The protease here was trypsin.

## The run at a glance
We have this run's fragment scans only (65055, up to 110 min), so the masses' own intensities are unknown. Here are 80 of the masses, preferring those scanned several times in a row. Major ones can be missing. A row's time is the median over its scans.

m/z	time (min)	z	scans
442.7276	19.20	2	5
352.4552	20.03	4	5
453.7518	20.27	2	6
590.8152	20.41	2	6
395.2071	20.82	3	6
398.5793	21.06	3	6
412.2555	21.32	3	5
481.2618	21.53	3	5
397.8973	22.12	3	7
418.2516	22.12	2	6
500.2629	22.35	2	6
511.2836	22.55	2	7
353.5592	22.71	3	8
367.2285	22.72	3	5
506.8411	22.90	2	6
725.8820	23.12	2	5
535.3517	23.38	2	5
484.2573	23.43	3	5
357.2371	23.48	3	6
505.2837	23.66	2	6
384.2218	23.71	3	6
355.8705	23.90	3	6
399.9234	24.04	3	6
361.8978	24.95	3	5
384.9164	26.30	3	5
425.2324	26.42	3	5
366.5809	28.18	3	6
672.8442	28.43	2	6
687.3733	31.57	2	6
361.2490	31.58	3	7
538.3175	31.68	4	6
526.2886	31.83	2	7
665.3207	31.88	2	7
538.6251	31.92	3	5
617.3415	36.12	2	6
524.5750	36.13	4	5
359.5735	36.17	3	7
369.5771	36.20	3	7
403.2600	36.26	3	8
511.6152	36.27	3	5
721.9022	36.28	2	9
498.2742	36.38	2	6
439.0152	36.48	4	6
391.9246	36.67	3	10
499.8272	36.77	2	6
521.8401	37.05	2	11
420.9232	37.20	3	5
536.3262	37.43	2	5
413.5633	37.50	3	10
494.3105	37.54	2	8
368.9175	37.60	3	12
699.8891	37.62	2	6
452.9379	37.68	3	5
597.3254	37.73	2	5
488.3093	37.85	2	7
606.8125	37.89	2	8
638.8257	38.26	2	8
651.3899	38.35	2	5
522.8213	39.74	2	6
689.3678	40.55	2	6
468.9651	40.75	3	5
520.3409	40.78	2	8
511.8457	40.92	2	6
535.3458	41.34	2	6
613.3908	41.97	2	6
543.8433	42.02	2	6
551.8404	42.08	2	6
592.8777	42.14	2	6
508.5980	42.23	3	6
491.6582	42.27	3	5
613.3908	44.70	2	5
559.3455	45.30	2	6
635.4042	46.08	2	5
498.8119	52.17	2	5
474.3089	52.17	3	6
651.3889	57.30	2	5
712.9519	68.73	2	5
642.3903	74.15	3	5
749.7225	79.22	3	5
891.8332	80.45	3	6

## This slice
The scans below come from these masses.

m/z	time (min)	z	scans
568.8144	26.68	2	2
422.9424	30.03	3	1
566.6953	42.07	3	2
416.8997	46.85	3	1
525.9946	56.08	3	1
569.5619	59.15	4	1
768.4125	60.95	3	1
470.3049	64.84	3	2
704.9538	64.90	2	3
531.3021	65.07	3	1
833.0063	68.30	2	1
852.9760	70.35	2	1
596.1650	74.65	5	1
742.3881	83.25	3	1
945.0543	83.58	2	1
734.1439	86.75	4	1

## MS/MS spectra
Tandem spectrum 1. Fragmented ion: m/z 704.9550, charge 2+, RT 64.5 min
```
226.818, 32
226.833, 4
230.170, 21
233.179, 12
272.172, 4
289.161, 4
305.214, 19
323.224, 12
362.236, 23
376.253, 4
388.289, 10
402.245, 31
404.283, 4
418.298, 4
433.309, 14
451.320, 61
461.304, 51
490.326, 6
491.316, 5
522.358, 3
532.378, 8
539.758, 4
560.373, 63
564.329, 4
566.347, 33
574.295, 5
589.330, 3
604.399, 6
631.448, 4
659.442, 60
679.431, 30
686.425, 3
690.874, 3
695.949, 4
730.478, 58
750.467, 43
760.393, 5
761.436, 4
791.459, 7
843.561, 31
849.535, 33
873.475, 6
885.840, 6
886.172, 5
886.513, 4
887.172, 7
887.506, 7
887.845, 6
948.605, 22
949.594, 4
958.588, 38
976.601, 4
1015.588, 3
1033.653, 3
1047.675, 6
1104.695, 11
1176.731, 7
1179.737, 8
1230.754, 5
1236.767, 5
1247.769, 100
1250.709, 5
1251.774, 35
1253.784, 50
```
Peaks accounted for: y1 = 451.320, y2 = 566.347, y3 = 679.431, y4 = 750.467, y5 = 849.535, y6 = 948.605, y7 = 1047.675, b1 = 362.236, b2 = 461.304, b3 = 560.373, b4 = 659.442, b5 = 730.478, b6 = 843.561, b7 = 958.588, a2 = 433.309, a3 = 532.378, a4 = 631.448, prec-H2O 2+ = 695.949, intact tag = 305.214
Rank 1: (+304.21)-GVVVAIDK(+304.21), probability 99%

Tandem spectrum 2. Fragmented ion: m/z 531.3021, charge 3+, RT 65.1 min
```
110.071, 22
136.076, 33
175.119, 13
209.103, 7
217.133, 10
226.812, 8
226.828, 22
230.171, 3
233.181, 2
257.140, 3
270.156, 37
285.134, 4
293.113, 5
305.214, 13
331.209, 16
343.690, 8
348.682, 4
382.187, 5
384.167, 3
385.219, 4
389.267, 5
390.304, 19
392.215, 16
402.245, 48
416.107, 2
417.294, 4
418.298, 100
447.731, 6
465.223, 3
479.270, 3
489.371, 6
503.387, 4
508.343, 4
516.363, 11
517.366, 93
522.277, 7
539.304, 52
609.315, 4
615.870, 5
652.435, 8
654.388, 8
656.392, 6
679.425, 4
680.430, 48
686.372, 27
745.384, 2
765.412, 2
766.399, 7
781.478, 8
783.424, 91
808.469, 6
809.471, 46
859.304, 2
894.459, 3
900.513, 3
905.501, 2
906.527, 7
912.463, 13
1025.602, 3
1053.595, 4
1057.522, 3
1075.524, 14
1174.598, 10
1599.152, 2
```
Peaks accounted for: y1 = 175.119, y3 = 331.209, y4 = 402.245, y5 = 539.304, y5 2+ = 270.156, y6 = 686.372, y6 2+ = 343.690, y7 = 783.424, y7 2+ = 392.215, y8 = 912.463, y9 = 1075.524, y10 = 1174.598, b1 = 418.298, b2 = 517.366, b3 = 680.430, b4 = 809.471, b5 = 906.527, b6 = 1053.595, y4-NH3 = 385.219, y5-NH3 = 522.277, y7-NH3 = 766.399, y8-H2O = 894.459, y8-H2O 2+ = 447.731, y9-H2O = 1057.522, a1 = 390.304, a2 = 489.371, a3 = 652.435, a4 = 781.478, a6 = 1025.602, int. HA = 209.103, int. FH-CO = 257.140, int. FH = 285.134, int. YE = 293.113, int. PFH = 382.187, int. PFHAGV = 609.315, immonium H = 110.071, immonium Y = 136.076, intact tag = 305.214
Rank 1: (+304.21)-LVYEPFHAGVR, probability 99%

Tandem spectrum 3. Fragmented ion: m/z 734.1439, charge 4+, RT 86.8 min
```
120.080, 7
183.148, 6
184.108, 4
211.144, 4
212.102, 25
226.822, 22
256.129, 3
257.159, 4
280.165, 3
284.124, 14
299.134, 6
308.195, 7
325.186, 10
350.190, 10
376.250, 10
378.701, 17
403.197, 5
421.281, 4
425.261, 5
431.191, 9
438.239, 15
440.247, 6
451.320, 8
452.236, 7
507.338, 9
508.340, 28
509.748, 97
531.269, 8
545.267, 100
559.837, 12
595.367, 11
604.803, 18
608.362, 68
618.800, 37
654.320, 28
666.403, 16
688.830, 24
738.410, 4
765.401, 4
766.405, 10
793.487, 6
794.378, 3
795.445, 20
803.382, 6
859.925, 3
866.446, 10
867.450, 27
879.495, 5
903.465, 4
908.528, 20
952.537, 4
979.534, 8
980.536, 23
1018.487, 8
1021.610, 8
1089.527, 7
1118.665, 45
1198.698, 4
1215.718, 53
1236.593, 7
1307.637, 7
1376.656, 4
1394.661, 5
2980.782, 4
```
Peaks accounted for: y3 = 425.261, y5 = 595.367, y6 = 666.403, y7 = 795.445, y8 = 908.528, y9 = 1021.610, y10 = 1118.665, y10 2+ = 559.837, y11 = 1215.718, y11 2+ = 608.362, b1 = 376.250, b2 2+ = 257.159, b4 2+ = 350.190, b5 2+ = 378.701, b6 = 903.465, b6 2+ = 452.236, b7 = 1018.487, b7 2+ = 509.748, b8 = 1089.527, b8 2+ = 545.267, b9 = 1236.593, b9 2+ = 618.800, b10 = 1307.637, b10 2+ = 654.320, b11 = 1394.661, b13 2+ = 803.382, b14 2+ = 859.925, y11-NH3 = 1198.698, b11-H2O = 1376.656, b11-H2O 2+ = 688.830, b13-H2O 2+ = 794.378, int. LP-CO = 183.148, int. PN-CO = 184.108, int. LP = 211.144, int. PN = 212.102, int. ASP = 256.129, int. SPN = 299.134, int. LPP = 308.195, int. PNL = 325.186, int. FASP = 403.197, int. LPPL = 421.281, immonium F = 120.080
Rank 1: (+304.21)-AHADGFDAFASPNLPPLLEAGIHIR, probability 99%
Probable second peptide in the scan: (+304.21)-AGGFTEIPGEFWVGK(+304.21) [z=3] - y1 = 451.320, y2 = 508.340, b5 = 738.410, y4 = 793.487, b6 = 867.450, b7 = 980.536

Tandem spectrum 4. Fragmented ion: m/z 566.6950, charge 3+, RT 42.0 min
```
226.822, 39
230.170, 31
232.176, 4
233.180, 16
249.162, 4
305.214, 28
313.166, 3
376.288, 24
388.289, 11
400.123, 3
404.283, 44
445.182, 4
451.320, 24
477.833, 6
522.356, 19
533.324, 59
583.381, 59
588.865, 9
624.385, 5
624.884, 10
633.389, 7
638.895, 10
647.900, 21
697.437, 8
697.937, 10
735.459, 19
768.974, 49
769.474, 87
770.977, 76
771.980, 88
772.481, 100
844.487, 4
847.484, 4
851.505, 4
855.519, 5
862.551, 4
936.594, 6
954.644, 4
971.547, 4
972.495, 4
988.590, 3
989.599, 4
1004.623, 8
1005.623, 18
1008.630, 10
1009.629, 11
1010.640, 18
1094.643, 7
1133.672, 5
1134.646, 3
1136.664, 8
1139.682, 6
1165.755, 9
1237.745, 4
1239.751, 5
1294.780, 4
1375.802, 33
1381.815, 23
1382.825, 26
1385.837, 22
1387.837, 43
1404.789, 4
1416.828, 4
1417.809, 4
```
Peaks accounted for: y1 = 451.320, y2 = 522.356, y3 2+ = 477.833, y5 = 1165.755, y5 2+ = 583.381, y6 2+ = 647.900, b1 = 404.283, b2 = 533.324, b5 2+ = 588.865, b6 2+ = 624.385, y6-H2O 2+ = 638.895, a1 = 376.288, intact tag = 305.214
Rank 1: (+304.21)-VEPNK(+304.21)AK(+304.21), probability 99%

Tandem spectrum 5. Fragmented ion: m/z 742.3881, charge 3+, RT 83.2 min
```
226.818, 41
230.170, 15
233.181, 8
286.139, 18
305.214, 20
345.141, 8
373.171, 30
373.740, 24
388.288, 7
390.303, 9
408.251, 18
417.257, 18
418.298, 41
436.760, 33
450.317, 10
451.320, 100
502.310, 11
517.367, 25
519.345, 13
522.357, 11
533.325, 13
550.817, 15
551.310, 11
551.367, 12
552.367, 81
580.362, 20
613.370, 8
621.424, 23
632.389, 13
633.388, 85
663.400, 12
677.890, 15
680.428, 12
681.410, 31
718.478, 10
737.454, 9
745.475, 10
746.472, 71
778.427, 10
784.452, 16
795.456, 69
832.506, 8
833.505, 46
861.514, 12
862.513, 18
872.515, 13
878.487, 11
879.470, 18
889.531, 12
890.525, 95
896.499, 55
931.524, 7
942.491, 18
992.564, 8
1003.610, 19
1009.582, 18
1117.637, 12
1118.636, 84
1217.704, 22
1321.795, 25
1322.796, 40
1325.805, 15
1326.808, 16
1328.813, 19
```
Peaks accounted for: y1 = 451.320, y2 = 580.362, y4 = 784.452, y5 = 931.524, b1 = 418.298, b2 = 517.367, b3 = 680.428, b4 = 795.456, b5 = 942.491, b5-CH4SO = 878.487, a1 = 390.303, intact tag = 305.214
Rank 1: (+304.21)-LVYDM(+15.99)YSTFGFEK(+304.21) isolated at M+1, probability 99%

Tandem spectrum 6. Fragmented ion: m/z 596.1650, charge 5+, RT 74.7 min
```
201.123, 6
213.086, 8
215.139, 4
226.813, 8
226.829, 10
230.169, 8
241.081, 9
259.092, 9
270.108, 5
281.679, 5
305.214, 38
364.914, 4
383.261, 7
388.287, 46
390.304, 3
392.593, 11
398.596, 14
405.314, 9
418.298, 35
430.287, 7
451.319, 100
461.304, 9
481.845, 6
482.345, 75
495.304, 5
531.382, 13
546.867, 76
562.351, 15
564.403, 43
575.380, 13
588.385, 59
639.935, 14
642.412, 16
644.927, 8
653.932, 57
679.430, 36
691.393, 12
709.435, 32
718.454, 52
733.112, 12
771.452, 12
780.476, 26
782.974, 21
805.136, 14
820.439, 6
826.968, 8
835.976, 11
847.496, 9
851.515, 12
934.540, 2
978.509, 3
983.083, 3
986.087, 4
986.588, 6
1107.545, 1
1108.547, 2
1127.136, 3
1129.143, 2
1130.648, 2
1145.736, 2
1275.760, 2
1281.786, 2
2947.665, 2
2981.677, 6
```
Peaks accounted for: y1 = 451.319, y2 = 564.403, y3 = 679.430, y4 = 780.476, y5 = 851.515, y6 2+ = 642.412, y8 2+ = 771.452, y9 2+ = 835.976, b1 = 418.298, b2 = 531.382, b3 2+ = 482.345, b4 2+ = 546.867, b6 2+ = 653.932, b7 2+ = 718.454, b8 2+ = 782.974, b9 2+ = 847.496, b10 3+ = 709.435, b11 3+ = 733.112, b13 3+ = 805.136, y9-H2O 2+ = 826.968, b5-H2O 2+ = 588.385, b6-H2O 2+ = 644.927, a1 = 390.304, int. TL = 215.139, int. EE-H2O = 241.081, int. EE = 259.092, int. K(+304.21)E = 562.351, int. EEK(+304.21) = 691.393, int. EEEK(+304.21) = 820.439, intact tag = 305.214
Rank 1: (+304.21)-LLK(+304.21)ETLEEEK(+304.21)ATDIK(+304.21), probability 99%

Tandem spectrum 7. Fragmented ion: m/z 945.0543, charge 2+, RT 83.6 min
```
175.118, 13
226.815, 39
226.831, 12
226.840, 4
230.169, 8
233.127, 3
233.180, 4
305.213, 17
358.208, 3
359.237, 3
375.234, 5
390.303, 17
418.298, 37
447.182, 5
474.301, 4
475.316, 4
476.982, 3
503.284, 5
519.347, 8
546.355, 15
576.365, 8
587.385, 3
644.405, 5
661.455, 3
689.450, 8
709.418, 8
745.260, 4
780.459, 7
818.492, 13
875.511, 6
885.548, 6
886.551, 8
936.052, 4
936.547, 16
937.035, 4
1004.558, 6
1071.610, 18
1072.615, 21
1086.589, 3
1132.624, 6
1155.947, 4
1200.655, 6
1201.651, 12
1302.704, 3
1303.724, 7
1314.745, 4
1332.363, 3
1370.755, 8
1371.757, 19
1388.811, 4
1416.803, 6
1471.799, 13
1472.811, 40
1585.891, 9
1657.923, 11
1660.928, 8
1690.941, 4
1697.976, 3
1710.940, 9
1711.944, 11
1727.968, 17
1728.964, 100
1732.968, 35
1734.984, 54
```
Peaks accounted for: y1 = 175.118, y3 = 375.234, y4 = 474.301, y5 = 587.385, y6 = 644.405, y8 = 885.548, y10 = 1071.610, y11 = 1200.655, y13 = 1370.755, y14 = 1471.799, b1 = 418.298, b2 = 519.347, b3 = 576.365, b4 = 689.450, b5 = 818.492, b6 = 875.511, b7 = 1004.558, b8 = 1132.624, b10 = 1302.704, y3-NH3 = 358.208, b14-NH3 = 1697.976, a1 = 390.303, a4 = 661.455, prec-H2O 2+ = 936.052, prec-NH3 2+ = 936.547, intact tag = 305.213, y10 M+1 = 1072.615
Rank 1: (+304.21)-LTGLEGEQLGIVSLR, probability 99%

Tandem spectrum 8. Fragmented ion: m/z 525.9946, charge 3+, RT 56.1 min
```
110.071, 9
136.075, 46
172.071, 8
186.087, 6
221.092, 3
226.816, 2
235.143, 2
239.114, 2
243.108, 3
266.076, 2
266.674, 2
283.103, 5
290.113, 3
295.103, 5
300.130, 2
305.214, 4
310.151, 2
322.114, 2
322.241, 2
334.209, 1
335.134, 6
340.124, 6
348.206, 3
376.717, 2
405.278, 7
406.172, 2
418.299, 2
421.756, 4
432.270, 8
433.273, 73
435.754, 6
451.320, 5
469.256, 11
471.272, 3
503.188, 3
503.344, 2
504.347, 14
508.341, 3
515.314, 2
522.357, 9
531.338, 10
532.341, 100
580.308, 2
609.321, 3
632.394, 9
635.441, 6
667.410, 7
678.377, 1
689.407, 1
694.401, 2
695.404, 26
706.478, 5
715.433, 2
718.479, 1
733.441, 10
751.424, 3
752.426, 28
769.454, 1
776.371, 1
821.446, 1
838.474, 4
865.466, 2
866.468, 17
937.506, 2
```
Peaks accounted for: y1 = 451.320, y2 = 522.357, y3 = 635.441, y4 = 706.478, b1 = 418.299, b3 = 632.394, b4 = 733.441, b5 2+ = 435.754, b6 2+ = 471.272, y2-H2O = 504.347, b4-H2O = 715.433, immonium H = 110.071, intact tag = 305.214
Rank 1: (+304.21)-LVDTHAIAK(+304.21), probability 90%

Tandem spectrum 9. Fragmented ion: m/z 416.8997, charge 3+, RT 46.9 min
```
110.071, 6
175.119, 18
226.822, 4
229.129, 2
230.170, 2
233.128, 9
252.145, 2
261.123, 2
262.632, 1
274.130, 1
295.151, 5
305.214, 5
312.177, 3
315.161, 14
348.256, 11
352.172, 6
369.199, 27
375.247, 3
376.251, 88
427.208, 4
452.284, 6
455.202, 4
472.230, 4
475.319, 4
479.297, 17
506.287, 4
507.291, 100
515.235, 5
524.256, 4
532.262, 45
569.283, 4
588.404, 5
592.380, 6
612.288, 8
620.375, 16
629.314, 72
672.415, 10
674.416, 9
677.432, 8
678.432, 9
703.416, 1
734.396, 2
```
Peaks accounted for: y1 = 175.119, y2 = 312.177, y3 = 369.199, y4 = 532.262, y5 = 629.314, y5 2+ = 315.161, b1 = 376.251, b2 = 507.291, b3 = 620.375, y2-NH3 = 295.151, y3-NH3 = 352.172, y4-NH3 = 515.235, y5-NH3 = 612.288, a1 = 348.256, a2 = 479.297, a3 = 592.380, int. PY-CO = 233.128, int. PY = 261.123, int. PYGH = 455.202, immonium H = 110.071, intact tag = 305.214
Rank 1: (+304.21)-AMIPYGHR, probability 99%

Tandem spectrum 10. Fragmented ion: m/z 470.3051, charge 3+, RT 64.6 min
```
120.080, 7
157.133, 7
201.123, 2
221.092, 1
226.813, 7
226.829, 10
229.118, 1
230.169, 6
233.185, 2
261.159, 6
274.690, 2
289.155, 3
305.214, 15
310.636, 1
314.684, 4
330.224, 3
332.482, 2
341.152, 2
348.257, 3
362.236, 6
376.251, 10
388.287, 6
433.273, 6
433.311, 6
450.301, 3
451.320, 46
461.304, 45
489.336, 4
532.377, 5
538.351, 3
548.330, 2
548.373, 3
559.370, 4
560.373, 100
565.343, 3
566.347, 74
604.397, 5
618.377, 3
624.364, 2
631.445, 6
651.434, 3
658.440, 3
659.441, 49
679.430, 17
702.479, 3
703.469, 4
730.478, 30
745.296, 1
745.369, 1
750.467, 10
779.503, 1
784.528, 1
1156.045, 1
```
Same neutral mass as scan 1, in a different charge state and at about the same time. The peaks in common include scan 1's b2, b3, b4, b5, y1, y2, y3 and y4.
Peaks accounted for: y1 = 451.320, y2 = 566.347, y3 = 679.430, y4 = 750.467, b1 = 362.236, b2 = 461.304, b3 = 560.373, b4 = 659.441, b5 = 730.478, a2 = 433.311, a3 = 532.377, a4 = 631.445, a5 = 702.479, int. ID-CO = 201.123, int. ID = 229.118, intact tag = 305.214
Rank 1: (+304.21)-GVVVAIDK(+304.21), probability 99%

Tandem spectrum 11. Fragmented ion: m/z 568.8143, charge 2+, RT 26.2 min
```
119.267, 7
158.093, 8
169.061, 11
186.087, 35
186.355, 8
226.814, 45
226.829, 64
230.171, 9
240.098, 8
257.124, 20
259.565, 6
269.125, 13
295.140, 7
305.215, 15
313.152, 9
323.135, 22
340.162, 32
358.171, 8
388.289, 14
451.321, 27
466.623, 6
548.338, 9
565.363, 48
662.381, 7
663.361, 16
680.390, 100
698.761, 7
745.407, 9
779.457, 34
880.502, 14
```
Peaks accounted for: y1 = 451.321, y2 = 565.363, y3 = 680.390, y4 = 779.457, y5 = 880.502, b2 = 186.087, b3 = 257.124, b4 = 358.171, y2-NH3 = 548.338, y3-H2O = 662.381, y3-NH3 = 663.361, b2-NH3 = 169.061, b3-NH3 = 240.098, b4-H2O = 340.162, a2 = 158.093, intact tag = 305.215
Rank 1: ANATVDNK(+304.21), probability 99%

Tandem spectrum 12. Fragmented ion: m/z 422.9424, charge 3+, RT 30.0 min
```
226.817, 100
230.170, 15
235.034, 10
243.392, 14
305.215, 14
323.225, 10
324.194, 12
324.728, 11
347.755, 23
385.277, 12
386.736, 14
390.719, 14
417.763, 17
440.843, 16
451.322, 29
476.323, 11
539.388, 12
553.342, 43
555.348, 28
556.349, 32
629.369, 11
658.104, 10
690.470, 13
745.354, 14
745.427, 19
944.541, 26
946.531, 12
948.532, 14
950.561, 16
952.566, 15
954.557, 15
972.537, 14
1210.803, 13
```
Peaks accounted for: -
Rank 1: unidentified

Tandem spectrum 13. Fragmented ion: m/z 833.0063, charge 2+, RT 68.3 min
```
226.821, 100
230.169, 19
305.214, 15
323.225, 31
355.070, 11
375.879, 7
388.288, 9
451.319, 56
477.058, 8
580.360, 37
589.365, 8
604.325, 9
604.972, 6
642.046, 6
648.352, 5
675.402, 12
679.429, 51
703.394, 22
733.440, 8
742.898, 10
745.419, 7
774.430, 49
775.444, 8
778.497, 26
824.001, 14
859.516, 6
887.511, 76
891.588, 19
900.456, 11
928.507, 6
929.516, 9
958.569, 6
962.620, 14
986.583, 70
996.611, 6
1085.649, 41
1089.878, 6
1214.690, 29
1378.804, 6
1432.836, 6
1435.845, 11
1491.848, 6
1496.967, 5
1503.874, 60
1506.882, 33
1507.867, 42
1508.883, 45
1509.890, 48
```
Peaks accounted for: y1 = 451.319, y2 = 580.360, y3 = 679.429, y4 = 778.497, y5 = 891.588, y6 = 962.620, b3 = 604.325, b4 = 703.394, b5 = 774.430, b6 = 887.511, b7 = 986.583, b8 = 1085.649, b9 = 1214.690, a4 = 675.402, a6 = 859.516, prec-H2O 2+ = 824.001, intact tag = 305.214
Rank 1: (+304.21)-Q(-17.03)STVALVVEK(+304.21), probability 70%

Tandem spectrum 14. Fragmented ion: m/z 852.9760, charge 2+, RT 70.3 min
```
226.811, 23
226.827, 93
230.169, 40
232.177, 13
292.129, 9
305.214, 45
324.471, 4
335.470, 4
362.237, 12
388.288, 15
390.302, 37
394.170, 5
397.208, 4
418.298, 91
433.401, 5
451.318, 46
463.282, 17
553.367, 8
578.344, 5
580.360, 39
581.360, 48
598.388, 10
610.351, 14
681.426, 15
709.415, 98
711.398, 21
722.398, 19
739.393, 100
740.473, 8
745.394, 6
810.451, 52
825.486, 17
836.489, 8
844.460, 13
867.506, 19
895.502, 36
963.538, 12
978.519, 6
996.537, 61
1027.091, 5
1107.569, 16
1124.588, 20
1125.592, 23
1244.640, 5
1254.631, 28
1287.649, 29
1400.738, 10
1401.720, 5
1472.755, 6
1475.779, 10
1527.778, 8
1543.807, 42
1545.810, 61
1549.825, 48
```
Peaks accounted for: y1 = 451.318, y2 = 580.360, y4 = 810.451, y6 = 1124.588, y7 = 1287.649, b1 = 418.298, b2 = 581.360, b3 = 709.415, b4 = 895.502, b5 = 996.537, b6 = 1125.592, b7 = 1254.631, b6-H2O = 1107.569, a1 = 390.302, a2 = 553.367, a3 = 681.426, a4 = 867.506, prec-NH3 2+ = 844.460, int. YQ = 292.129, intact tag = 305.214
Rank 1: (+304.21)-LYQWTEEK(+304.21), probability 99%

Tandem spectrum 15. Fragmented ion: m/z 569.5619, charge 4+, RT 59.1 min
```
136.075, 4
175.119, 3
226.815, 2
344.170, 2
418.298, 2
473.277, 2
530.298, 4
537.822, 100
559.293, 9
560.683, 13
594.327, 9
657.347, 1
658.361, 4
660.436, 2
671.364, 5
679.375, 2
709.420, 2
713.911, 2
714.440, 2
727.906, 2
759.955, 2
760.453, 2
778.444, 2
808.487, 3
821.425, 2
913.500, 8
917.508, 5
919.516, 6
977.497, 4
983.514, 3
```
Peaks accounted for: y1 = 175.119, y5 = 559.293, y6 = 658.361, y7 = 821.425, b4 = 709.420, b5 = 808.487, b6 2+ = 473.277, b7 2+ = 530.298, b8 2+ = 594.327, b10 2+ = 671.364, b11 2+ = 727.906, immonium Y = 136.075
Rank 1: (+304.21)-SFVAVHNQPGLYVGQQAR, probability 99%

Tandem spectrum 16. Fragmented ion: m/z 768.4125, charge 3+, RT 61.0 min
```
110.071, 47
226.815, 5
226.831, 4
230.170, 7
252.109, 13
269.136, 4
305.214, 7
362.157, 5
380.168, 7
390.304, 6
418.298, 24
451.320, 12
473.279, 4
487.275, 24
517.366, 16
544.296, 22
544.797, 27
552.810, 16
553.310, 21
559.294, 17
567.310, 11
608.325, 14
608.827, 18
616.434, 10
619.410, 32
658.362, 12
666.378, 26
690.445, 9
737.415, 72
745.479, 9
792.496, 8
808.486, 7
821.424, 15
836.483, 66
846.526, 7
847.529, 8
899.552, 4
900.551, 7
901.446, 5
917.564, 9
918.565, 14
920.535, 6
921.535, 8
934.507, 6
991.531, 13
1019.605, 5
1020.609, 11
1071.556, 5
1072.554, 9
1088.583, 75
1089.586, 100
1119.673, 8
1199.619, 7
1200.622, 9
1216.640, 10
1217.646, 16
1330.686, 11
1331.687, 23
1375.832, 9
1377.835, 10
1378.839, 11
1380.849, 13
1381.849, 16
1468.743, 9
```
Relative to scan 15, the neutral mass is about 28.00 Da heavier. Recurring here: scan 15's y5, y6 and y7. Moved by the same mass, divided by the ion's charge: scan 15's b4 to 737.415, b5 to 836.483, b6 2+ to 487.275, b7 2+ to 544.296, b8 2+ to 608.325.
Peaks accounted for: y5 = 559.294, y6 = 658.362, y7 = 821.424, y8 = 934.507, y9 = 991.531, y10 = 1088.583, y10 2+ = 544.797, y11 = 1216.640, y11 2+ = 608.827, y12 = 1330.686, b2 = 567.310, b3 = 666.378, b4 = 737.415, b5 = 836.483, b6 2+ = 487.275, b7 2+ = 544.296, b8 2+ = 608.325, y10-NH3 = 1071.556, y11-NH3 = 1199.619, a5 = 808.486, int. HN = 252.109, int. HNQ = 380.168, immonium H = 110.071, intact tag = 305.214, y10 M+1 = 1089.586, y11-NH3 M+1 = 1200.622
Rank 1: (+304.21)-S(+27.99)FVAVHNQPGLYVGQQAR, probability 90%

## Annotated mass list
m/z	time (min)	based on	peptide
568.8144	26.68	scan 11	ANATVDNK(+304.21)
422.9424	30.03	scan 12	unassigned
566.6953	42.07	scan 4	(+304.21)-VEPNK(+304.21)AK(+304.21)
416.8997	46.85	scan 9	(+304.21)-AMIPYGHR
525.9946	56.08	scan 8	(+304.21)-LVDTHAIAK(+304.21)
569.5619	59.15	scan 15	(+304.21)-SFVAVHNQPGLYVGQQAR
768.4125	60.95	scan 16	(+304.21)-S(+27.99)FVAVHNQPGLYVGQQAR
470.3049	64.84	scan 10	(+304.21)-GVVVAIDK(+304.21)
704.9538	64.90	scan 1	(+304.21)-GVVVAIDK(+304.21)
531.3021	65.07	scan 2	(+304.21)-LVYEPFHAGVR
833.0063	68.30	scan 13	(+304.21)-Q(-17.03)STVALVVEK(+304.21) (uncertain)
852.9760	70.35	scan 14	(+304.21)-LYQWTEEK(+304.21)
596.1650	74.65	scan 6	(+304.21)-LLK(+304.21)ETLEEEK(+304.21)ATDIK(+304.21)
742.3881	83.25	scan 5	(+304.21)-LVYDM(+15.99)YSTFGFEK(+304.21) isolated at M+1
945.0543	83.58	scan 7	(+304.21)-LTGLEGEQLGIVSLR
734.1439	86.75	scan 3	(+304.21)-AHADGFDAFASPNLPPLLEAGIHIR